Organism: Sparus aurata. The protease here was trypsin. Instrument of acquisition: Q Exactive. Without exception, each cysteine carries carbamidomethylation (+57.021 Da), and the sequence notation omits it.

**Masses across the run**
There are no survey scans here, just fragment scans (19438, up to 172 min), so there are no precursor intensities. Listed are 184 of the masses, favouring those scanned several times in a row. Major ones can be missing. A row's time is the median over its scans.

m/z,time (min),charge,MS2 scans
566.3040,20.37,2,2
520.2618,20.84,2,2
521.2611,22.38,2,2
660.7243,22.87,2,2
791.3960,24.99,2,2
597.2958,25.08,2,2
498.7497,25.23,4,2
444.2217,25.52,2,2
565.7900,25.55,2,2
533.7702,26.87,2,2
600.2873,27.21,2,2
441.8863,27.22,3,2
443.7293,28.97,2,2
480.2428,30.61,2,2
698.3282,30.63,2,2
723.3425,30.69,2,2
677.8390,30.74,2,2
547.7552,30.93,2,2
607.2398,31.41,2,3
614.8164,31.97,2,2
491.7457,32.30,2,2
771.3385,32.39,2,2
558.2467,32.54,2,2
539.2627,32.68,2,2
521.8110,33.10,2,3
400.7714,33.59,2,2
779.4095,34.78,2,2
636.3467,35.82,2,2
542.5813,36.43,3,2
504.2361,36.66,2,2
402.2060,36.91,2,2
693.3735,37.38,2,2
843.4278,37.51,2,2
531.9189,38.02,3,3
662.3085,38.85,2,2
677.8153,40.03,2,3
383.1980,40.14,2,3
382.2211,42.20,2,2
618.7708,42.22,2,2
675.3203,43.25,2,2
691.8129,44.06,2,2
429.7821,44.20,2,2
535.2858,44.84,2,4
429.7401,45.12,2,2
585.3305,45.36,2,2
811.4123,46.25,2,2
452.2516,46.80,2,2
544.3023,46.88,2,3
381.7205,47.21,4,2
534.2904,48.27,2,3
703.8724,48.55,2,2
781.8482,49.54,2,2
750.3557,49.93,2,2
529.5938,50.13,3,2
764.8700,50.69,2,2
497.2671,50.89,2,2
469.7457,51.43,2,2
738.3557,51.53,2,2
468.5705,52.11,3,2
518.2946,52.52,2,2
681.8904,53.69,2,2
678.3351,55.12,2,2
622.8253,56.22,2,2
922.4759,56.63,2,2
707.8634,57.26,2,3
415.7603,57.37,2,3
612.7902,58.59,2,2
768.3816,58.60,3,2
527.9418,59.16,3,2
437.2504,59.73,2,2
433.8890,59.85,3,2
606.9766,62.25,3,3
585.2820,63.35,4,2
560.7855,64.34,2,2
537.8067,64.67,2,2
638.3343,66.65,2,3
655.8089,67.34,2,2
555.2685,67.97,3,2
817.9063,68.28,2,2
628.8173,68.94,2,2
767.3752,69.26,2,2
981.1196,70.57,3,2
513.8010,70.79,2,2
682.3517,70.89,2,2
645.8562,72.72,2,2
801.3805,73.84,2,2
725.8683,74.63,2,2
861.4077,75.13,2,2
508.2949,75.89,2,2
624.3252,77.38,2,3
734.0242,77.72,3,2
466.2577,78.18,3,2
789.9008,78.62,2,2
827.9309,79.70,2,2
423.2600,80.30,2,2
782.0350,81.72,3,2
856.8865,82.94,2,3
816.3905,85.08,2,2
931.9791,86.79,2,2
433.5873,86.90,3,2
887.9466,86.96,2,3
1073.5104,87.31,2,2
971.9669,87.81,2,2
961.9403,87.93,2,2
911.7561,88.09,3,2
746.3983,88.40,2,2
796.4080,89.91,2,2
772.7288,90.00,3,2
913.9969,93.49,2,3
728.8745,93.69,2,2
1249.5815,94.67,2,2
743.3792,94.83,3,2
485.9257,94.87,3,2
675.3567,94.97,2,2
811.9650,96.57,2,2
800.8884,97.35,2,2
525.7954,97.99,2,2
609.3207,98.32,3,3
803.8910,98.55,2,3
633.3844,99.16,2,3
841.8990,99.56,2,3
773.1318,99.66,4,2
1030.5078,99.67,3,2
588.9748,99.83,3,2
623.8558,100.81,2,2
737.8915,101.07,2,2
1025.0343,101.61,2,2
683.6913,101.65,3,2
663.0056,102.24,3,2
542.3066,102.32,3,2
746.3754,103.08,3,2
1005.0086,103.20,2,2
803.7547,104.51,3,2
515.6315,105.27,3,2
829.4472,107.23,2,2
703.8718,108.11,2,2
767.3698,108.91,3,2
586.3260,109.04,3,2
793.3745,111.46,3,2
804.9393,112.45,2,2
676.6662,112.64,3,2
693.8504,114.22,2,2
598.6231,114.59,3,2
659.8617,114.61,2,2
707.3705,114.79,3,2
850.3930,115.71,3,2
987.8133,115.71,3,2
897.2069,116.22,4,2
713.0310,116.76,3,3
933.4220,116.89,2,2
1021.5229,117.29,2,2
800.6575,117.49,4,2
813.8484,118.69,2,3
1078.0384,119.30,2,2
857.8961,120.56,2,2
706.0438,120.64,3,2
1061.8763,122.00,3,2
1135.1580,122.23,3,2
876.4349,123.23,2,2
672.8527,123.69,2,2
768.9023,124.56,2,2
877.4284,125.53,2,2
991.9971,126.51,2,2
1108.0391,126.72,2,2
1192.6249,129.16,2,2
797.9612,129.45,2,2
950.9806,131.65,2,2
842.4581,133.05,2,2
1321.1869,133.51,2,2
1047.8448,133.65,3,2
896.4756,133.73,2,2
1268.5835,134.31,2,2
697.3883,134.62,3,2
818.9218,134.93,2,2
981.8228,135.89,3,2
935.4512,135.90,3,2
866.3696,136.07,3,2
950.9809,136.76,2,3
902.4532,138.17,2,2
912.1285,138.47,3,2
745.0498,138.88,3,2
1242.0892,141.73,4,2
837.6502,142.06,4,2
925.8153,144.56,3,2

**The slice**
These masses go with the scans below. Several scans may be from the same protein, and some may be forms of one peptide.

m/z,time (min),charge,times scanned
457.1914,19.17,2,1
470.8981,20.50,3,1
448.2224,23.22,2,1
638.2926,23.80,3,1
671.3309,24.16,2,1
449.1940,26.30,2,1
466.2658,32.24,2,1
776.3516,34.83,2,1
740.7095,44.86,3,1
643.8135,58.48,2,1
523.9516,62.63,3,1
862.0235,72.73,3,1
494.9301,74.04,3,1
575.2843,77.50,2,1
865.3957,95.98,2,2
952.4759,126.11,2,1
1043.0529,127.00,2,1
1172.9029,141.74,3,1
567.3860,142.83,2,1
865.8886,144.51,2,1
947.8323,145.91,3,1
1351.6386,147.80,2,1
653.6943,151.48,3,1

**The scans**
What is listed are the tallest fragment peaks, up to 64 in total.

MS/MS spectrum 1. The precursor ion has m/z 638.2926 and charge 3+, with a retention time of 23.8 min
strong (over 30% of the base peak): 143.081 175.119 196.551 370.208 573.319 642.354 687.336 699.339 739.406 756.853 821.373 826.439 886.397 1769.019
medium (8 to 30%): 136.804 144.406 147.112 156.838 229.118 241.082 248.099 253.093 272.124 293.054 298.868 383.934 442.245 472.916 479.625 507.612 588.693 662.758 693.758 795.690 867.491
Suggested sequence: AAEEDGGARDDSPPIQER - 0.90
Protein: NODAL modulator 1 (NOMO2, A0A671U6Y2)
Ion assignments:
b2	143.081
y1	175.119
b3	272.124
y6(2+)	370.208
y5	642.354
y13(2+)	699.339
y6	739.406
y14(2+)	756.853
y15(2+)	821.373
y7	826.439

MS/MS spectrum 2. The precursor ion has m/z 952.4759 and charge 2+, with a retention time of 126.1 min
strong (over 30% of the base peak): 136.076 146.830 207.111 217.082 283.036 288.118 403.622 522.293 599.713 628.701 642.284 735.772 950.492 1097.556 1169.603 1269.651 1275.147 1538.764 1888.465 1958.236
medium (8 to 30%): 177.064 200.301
Suggested sequence: AYSEALTAFGNGSLFVEK - 0.60; or something else - 0.40
Protein: Pyruvate carboxylase (PC, A0A671YZ76), if the peptide is right
Ion assignments:
Imm-Y	136.076
a2	207.111
int SE	217.082
int SEA	288.118
y4	522.293
y9	950.492
y10	1097.556
y12	1269.651

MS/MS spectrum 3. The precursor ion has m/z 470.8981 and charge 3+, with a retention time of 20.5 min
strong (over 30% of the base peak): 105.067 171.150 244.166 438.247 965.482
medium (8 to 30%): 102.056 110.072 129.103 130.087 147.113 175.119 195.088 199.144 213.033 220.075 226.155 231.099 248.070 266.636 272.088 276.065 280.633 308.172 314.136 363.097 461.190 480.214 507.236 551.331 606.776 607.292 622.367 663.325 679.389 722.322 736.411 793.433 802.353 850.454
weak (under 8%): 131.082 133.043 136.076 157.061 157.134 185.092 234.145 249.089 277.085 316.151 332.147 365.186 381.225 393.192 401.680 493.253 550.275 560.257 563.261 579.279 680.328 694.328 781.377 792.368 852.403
Suggested sequence: VVSCDGGGGALGHPK - 0.99
Protein: NADH dehydrogenase [ubiquinone] iron-sulfur protein 6, mitochondrial (NDUFS6, A0A2D1CHC7)
Ion assignments:
Imm-H	110.072
y1-18	129.103
y1-17	130.087
Imm-C(cam)	133.043
y1	147.113
a2	171.150
int GH	195.088
b2	199.144
int SC-28	220.075
y2-18	226.155
y2	244.166
int SC	248.070
int CD	276.065
int LGH	308.172
int SCD	363.097
y3	381.225
y4	438.247
y5	551.331
y12(2+)	563.261
y13(2+)	606.776
y6	622.367
y7	679.389
y8	736.411
y9	793.433
y10	850.454
y11	965.482
Probable second peptide in the scan: M[Oxidation]EGVNSMR (2+), giving y1 175.119, b2 277.085, y3 393.192, y4 507.236, y6 663.325, y7 792.368

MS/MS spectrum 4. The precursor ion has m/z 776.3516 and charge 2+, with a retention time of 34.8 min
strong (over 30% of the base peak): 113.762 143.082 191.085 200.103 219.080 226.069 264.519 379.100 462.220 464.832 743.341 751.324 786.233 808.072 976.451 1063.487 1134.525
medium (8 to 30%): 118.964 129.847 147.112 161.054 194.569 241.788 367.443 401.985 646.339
Suggested sequence: SMAQASGDSAALDEAK - 0.90
Protein: NODAL modulator 1 (NOMO2, A0A671U6Y2)
Ion assignments:
int AA	143.082
y1	147.112
a2	191.085
int AQ	200.103
b2	219.080
y4	462.220
y6	646.339
y10	976.451
y11	1063.487
y12	1134.525

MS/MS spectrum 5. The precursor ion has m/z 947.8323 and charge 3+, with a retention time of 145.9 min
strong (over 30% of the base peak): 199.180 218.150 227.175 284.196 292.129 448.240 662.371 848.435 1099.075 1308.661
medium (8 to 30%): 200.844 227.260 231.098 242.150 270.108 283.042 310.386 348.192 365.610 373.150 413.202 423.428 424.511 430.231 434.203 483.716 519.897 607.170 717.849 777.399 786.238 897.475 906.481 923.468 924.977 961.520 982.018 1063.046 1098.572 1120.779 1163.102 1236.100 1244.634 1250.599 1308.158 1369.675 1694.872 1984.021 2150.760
Suggested sequence: LLGAYQAYLRPYVGEWLADTITEAK - 0.99
Protein: Apolipoprotein A-II (apoa2, A0A671WM58)
Ion assignments:
a2	199.180
y2	218.150
b2	227.175
int TE	231.098
int LGA	242.150
b3	284.196
int YQ	292.129
int AYL	348.192
int GEW	373.150
y4-18	430.231
int AYQA	434.203
y4	448.240
y6	662.371
y7	777.399
y8	848.435
y16(2+)	924.977
y9	961.520
y18(2+)	1063.046
y19(2+)	1098.572
y19(2+) isotope	1099.075
y23(2+)	1308.158
y23(2+) isotope	1308.661

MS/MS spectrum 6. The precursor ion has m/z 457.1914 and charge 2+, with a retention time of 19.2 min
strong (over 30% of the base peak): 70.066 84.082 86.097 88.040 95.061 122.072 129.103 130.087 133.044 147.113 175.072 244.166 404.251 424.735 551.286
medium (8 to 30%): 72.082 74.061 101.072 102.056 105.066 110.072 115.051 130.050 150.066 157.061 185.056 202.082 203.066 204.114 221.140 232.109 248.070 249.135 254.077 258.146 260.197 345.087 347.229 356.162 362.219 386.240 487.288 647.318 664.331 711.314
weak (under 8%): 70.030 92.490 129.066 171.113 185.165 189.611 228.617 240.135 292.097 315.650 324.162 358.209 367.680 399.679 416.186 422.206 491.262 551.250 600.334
Suggested sequence: DSCM[Oxidation]GSLK - 0.99
Protein: Complement C3-like (LOC115582874, A0A671YQN5)
Ion assignments:
Imm-K-17	84.082
Imm-L/I	86.097
a1	88.040
y1-18	129.103
y1-17	130.087
Imm-C(cam)	133.044
y1	147.113
a2	175.072
b2-18	185.056
b2	203.066
int GSL-18	240.135
int GSL	258.146
y2	260.197
int M[Oxidation]GS	292.097
y6-64(2+)	324.162
b3-18	345.087
y3	347.229
y6(2+)	356.162
y7-64(2+)	367.680
y4-18	386.240
y7(2+)	399.679
y4	404.251
y5-64	487.288
y5	551.286
y6-64	647.318
y6	711.314

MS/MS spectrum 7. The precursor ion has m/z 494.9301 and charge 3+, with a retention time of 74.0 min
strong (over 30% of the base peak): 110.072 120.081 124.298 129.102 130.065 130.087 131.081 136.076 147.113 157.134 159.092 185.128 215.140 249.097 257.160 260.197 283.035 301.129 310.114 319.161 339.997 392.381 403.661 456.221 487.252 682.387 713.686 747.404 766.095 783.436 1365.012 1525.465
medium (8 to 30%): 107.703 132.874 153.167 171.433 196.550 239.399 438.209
Suggested sequence: unidentified

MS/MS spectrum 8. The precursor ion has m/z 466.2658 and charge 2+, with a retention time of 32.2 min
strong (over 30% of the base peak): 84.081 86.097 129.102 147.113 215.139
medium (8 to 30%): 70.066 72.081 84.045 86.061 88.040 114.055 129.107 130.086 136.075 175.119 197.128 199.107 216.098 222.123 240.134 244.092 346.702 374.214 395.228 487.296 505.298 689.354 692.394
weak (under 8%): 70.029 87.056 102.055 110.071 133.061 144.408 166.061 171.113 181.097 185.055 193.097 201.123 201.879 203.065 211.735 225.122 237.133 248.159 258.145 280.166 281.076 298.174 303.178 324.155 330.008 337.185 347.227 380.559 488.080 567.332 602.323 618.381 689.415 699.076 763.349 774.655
Suggested sequence: [Gln->pyro-Glu]-QKPTVFTK - 0.95
Protein: Elastase 2 like (LOC115584357, A0A671X6W7)
Ion assignments:
Imm-P	70.066
Imm-V	72.081
a1	84.045
Imm-K-17	84.081
y1-18	129.102
y1-17	130.086
y1	147.113
b2-18	222.123
b2	240.134
y2	248.159
y5(2+)	298.174
b3	337.185
y6(2+)	346.702
y3	395.228
y6	692.394

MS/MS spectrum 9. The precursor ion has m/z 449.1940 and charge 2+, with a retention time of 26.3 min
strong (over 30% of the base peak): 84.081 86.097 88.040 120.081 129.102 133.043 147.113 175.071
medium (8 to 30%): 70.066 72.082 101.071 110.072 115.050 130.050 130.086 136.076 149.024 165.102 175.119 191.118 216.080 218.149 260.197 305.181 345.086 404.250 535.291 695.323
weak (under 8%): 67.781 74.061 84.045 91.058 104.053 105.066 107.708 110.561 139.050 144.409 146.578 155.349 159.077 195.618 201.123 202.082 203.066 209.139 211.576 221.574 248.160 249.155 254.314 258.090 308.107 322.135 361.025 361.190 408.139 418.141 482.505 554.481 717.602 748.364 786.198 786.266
Compared with scan 6, this peptide measures about 15.99 Da lighter. Shared peaks include scan 6's b2, y1, y2 and y4. Moved by the same mass: scan 6's y5 to 535.291, y6 to 695.323.
Suggested sequence: DSCMGSLK - 0.98
Protein: Complement C3-like (LOC115582874, A0A671YQN5)
Ion assignments:
Imm-K-17	84.081
Imm-L/I	86.097
a1	88.040
Imm-M	104.053
y1-18	129.102
y1-17	130.086
Imm-C(cam)	133.043
y1	147.113
a2	175.071
b2	203.066
y2	260.197
b3-18	345.086
y4	404.250
y5	535.291
y6	695.323

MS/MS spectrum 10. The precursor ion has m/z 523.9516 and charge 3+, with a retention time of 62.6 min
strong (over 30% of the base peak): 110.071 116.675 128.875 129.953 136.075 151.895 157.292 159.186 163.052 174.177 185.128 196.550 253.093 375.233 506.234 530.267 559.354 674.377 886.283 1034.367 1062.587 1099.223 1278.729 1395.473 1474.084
Suggested sequence: AILHNYSPDAITVR - 0.90
Protein: Complement C3-like (LOC115582874, A0A671YQN5)
Ion assignments:
Imm-H	110.071
Imm-Y	136.075
b2	185.128
y3	375.233
y5	559.354
y6	674.377

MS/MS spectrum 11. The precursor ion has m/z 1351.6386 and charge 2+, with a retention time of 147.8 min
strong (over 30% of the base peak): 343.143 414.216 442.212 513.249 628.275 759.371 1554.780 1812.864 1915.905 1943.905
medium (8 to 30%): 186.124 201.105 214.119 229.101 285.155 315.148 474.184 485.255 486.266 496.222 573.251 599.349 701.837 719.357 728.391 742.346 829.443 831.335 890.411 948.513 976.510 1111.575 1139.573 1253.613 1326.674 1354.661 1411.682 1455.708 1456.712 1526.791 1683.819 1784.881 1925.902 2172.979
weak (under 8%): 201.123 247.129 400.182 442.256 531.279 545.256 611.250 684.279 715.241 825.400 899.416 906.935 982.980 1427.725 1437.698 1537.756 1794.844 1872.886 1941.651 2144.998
Suggested sequence: none found

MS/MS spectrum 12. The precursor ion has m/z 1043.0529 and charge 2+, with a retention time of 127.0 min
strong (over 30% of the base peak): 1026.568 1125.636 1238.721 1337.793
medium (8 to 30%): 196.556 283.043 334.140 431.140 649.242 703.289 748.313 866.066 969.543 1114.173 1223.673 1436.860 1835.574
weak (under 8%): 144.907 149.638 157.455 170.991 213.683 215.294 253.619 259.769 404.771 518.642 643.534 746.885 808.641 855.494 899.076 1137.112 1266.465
Suggested sequence: FADEADVVIVGGGPAGLSAAIR - 0.90
Protein: Electron transfer flavoprotein-ubiquinone oxidoreductase (ETFDH, A0A671VQ53)
Ion assignments:
b3	334.140
int DEAD	431.140
b6	649.242
b7	748.313
y9	855.494
y11	969.543
y12	1026.568
y13	1125.636
y14	1238.721
y15	1337.793
y16	1436.860

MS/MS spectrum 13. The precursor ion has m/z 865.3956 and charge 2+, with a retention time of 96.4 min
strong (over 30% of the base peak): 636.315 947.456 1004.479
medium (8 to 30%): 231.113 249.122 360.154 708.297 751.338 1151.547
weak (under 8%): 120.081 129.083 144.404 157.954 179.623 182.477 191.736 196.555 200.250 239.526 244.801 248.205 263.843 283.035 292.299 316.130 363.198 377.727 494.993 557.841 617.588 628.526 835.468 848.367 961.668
Suggested sequence: EFTSNFGPVDCLSTR - 0.90
Protein: Pyruvate carboxylase (PC, A0A671YZ76)
Ion assignments:
Imm-F	120.081
a2	249.122
b3-18	360.154
y3	363.198
y5	636.315
b6-18	708.297
y6	751.338
y8	947.456
y9	1004.479
y10	1151.547

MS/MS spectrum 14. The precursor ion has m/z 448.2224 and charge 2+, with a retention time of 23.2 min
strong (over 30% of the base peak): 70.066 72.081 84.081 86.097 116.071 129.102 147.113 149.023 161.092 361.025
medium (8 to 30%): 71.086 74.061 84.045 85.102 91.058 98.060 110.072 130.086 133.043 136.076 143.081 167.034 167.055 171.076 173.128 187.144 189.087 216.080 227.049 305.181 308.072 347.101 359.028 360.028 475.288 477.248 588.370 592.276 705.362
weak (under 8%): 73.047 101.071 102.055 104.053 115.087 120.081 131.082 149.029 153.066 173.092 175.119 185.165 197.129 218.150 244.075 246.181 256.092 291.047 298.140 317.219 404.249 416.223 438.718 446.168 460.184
Suggested sequence: CM[Oxidation]IAVGTK - 0.99
Protein: Uncharacterized oxidoreductase YjmC-like (LOC115587339, A0A671UD72)
Ion assignments:
Imm-V	72.081
Imm-T	74.061
Imm-K-17	84.081
Imm-L/I	86.097
Imm-M	104.053
y1-18	129.102
y1-17	130.086
a1	133.043
y1	147.113
b2-64	244.075
y3	305.181
b2	308.072
y4	404.249
precursor-64(2+)	416.223
y5	475.288
y6	588.370

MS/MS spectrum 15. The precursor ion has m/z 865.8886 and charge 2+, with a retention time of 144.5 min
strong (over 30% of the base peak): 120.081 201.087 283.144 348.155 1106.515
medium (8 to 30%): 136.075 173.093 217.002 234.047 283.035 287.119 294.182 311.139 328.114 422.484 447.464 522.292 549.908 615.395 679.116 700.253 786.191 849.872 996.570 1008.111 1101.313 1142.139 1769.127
Suggested sequence: AEFYNPDDWADIFK - 0.90
Protein: Alpha-L-fucosidase (FUCA1, A0A671U1Y4)
Ion assignments:
Imm-F	120.081
Imm-Y	136.075
a2	173.093
b2	201.087
int FY-28	283.144
y2	294.182
int FY	311.139
int PDD	328.114
b3	348.155
y4	522.292
int PDDWAD	700.253
y9	1106.515

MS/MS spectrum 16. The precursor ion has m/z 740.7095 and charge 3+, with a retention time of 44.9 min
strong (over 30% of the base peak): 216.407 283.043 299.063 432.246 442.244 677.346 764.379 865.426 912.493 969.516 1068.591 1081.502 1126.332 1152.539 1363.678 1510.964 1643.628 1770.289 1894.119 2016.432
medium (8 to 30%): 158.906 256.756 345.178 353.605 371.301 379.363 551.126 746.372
Suggested sequence: KPLGQYGPAGVADTTSGSTPTSK - 0.90
Protein: Elongation factor 1-beta (EEF1B2, A0A671YXD7)
Ion assignments:
y4	432.246
y7	677.346
y8-18	746.372
y8	764.379
y9	865.426
b9	912.493
b10	969.516
b11	1068.591
y11	1081.502
y12	1152.539

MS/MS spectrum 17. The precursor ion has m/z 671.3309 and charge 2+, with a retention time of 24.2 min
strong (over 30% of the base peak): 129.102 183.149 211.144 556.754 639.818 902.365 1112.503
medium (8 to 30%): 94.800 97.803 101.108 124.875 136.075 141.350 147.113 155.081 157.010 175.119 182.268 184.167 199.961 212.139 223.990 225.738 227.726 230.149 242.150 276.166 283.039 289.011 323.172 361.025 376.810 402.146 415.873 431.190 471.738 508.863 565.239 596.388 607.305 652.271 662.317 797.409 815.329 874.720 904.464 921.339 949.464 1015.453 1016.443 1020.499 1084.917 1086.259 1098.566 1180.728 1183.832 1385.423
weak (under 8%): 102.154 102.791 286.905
Suggested sequence: KTPLSYSCETR - 0.90
Protein: Complement C3-like (LOC115582874, A0A671YQN5)
Ion assignments:
a1	101.108
Imm-Y	136.075
y1	175.119
b2-18	212.139
b2	230.149
y2	276.166
y9(2+)	556.754
y4	565.239
y5	652.271
precursor-18(2+)	662.317
y6	815.329
y7	902.365
y8	1015.453
y9	1112.503

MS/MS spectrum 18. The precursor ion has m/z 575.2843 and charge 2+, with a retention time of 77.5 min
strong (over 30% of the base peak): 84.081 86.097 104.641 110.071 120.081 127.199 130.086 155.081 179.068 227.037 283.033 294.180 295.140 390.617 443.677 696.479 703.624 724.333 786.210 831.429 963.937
Suggested sequence: PGASLPSMDFK - 0.80; or something else - 0.20
Protein: Pyruvate carboxylase (PC, A0A671YZ76), if the peptide is right
Ion assignments:
Imm-K-17	84.081
Imm-L/I	86.097
Imm-F	120.081
y1-17	130.086
b2	155.081
y2	294.180
b4-18	295.140
y6	724.333

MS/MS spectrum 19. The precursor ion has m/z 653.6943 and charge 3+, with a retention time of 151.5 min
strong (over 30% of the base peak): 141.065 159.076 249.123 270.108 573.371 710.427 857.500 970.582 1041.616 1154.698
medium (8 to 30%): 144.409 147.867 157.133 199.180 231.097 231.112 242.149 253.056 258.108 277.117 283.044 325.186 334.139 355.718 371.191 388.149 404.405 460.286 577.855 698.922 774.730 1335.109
Suggested sequence: GTEFEGAIIALFHLLATR - 0.90
Protein: Protein transport protein SEC61 subunit alpha (SEC61A1, A0A671W4K6)
Ion assignments:
b2-18	141.065
b2	159.076
int TE	231.097
int GAI	242.149
int EF-28	249.123
int EGA	258.108
b3-18	270.108
int EF	277.117
int FEG	334.139
y6(2+)	355.718
int EGAI	371.191
y4	460.286
y5	573.371
y10(2+)	577.855
y6	710.427
y7	857.500
y8	970.582
y9	1041.616
y10	1154.698

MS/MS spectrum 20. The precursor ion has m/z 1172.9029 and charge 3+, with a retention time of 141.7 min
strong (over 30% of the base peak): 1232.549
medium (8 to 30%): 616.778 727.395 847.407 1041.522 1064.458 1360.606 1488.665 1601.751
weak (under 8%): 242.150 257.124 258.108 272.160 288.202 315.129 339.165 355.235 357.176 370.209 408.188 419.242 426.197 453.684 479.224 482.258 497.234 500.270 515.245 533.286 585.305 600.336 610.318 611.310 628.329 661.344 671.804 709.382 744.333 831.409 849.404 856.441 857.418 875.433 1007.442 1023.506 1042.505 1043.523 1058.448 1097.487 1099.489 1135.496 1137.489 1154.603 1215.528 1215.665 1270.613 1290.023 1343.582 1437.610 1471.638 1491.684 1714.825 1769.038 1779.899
Suggested sequence: EQVSALVENAISGQSMGTLIQQPAGCGEQNMIR - 0.99
Protein: Complement C3-like (LOC115582874, A0A671YQN5)
Ion assignments:
int IQ	242.150
int QQ	257.124
b2	258.108
int SAL	272.160
y2	288.202
int ENA	315.129
b3-18	339.165
int LIQ	355.235
b3	357.176
int IQQ	370.209
y3	419.242
b4-18	426.197
b5-18	497.234
b5	515.245
y4	533.286
a6	600.336
b6-18	610.318
y11(2+)	616.778
b6	628.329
y5	661.344
y12-18(2+)	671.804
b7-18	709.382
b7	727.395
y7	847.407
y15-17(2+)	849.404
b8	856.441
y8	1007.442
b10-18	1023.506
b10	1041.522
y9	1064.458
y10	1135.496
b11	1154.603
y11-17	1215.528
y11	1232.549
y12-17	1343.582
y12	1360.606
y13-17	1471.638
y13	1488.665
y14	1601.751
y15	1714.825

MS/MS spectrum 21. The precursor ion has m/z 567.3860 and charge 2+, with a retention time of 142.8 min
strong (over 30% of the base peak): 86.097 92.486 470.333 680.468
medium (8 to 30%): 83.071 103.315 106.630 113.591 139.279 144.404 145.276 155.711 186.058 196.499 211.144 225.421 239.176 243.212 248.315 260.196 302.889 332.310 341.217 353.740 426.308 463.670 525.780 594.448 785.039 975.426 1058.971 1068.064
Suggested sequence: LGLGIPLPLLK - 0.90
Protein: Multifunctional protein CAD (CAD, A0A671UBA5)
Ion assignments:
Imm-L/I	86.097
y2	260.196
b4	341.217
y4	470.333
y6	680.468

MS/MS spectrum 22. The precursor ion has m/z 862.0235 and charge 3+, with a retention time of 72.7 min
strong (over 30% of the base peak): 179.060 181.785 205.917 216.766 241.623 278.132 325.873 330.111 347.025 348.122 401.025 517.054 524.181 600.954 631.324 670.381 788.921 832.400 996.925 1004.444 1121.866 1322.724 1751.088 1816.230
Suggested sequence: DTMVCAGGDGVVSGCNGDSGGPLNCK - 0.60; or something else - 0.40
Protein: Elastase 2 like (LOC115584357, A0A671X6W7), if the peptide is right
Ion assignments:
b3-18	330.111
b3	348.122
y5	631.324
y8	832.400
y10	1004.444

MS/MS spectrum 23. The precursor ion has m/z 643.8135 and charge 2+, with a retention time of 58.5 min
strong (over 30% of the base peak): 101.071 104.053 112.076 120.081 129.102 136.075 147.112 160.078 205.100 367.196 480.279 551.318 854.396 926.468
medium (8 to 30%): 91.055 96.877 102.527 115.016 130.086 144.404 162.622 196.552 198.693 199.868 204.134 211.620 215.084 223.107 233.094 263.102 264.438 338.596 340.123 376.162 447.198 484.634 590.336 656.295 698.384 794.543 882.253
Suggested sequence: MTQNNFAIGYK - 0.99
Protein: Non-selective voltage-gated ion channel VDAC2 (VDAC2, A0A671X7H7)
Ion assignments:
Imm-Q	101.071
Imm-M	104.053
Imm-F	120.081
y1-18	129.102
y1-17	130.086
Imm-Y	136.075
y1	147.112
a2	205.100
b2-18	215.084
b2	233.094
y3	367.196
int NNF	376.162
int NNFA	447.198
y4	480.279
y5	551.318
y6	698.384
y8	926.468

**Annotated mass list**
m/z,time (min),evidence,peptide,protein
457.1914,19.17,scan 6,DSCM[Oxidation]GSLK,Complement C3-like (A0A671YQN5)
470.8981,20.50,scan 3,VVSCDGGGGALGHPK,NDUFS6
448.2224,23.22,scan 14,CM[Oxidation]IAVGTK,Uncharacterized oxidoreductase YjmC-like (A0A671UD72)
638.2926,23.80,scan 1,AAEEDGGARDDSPPIQER,NOMO2
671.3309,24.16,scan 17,KTPLSYSCETR,Complement C3-like (A0A671YQN5)
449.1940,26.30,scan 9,DSCMGSLK,Complement C3-like (A0A671YQN5)
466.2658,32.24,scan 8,[Gln->pyro-Glu]-QKPTVFTK,Elastase 2 like (A0A671X6W7)
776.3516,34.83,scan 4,SMAQASGDSAALDEAK,NOMO2
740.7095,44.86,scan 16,KPLGQYGPAGVADTTSGSTPTSK,EEF1B2
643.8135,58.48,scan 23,MTQNNFAIGYK,VDAC2
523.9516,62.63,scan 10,AILHNYSPDAITVR,Complement C3-like (A0A671YQN5)
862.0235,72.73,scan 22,DTMVCAGGDGVVSGCNGDSGGPLNCK (uncertain),"Elastase 2 like (A0A671X6W7), if the peptide is right"
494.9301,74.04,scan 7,unknown,-
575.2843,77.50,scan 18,PGASLPSMDFK (uncertain),"Pyruvate carboxylase (A0A671YZ76), if the peptide is right"
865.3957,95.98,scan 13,EFTSNFGPVDCLSTR,Pyruvate carboxylase (A0A671YZ76)
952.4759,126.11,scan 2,AYSEALTAFGNGSLFVEK (uncertain),"Pyruvate carboxylase (A0A671YZ76), if the peptide is right"
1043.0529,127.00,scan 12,FADEADVVIVGGGPAGLSAAIR,ETFDH
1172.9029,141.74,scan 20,EQVSALVENAISGQSMGTLIQQPAGCGEQNMIR,Complement C3-like (A0A671YQN5)
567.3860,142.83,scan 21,LGLGIPLPLLK,CAD
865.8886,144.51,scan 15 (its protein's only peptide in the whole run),AEFYNPDDWADIFK,FUCA1 (rests on one peptide)
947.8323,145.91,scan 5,LLGAYQAYLRPYVGEWLADTITEAK,apoa2
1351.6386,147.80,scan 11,unknown,-
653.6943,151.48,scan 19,GTEFEGAIIALFHLLATR,SEC61A1

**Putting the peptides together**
- Scans 1 and 4: 2 peptides of NODAL modulator 1 (NOMO2, A0A671U6Y2). These scans cover residues 723-740 and 1195-1210 of its 1248 residues.
- Scans 6, 9, 10, 17 and 20: 4 peptides of Complement C3-like (LOC115582874, A0A671YQN5). These scans cover residues 550-557, 694-704, 847-860 and 983-1015 of its 1660 residues.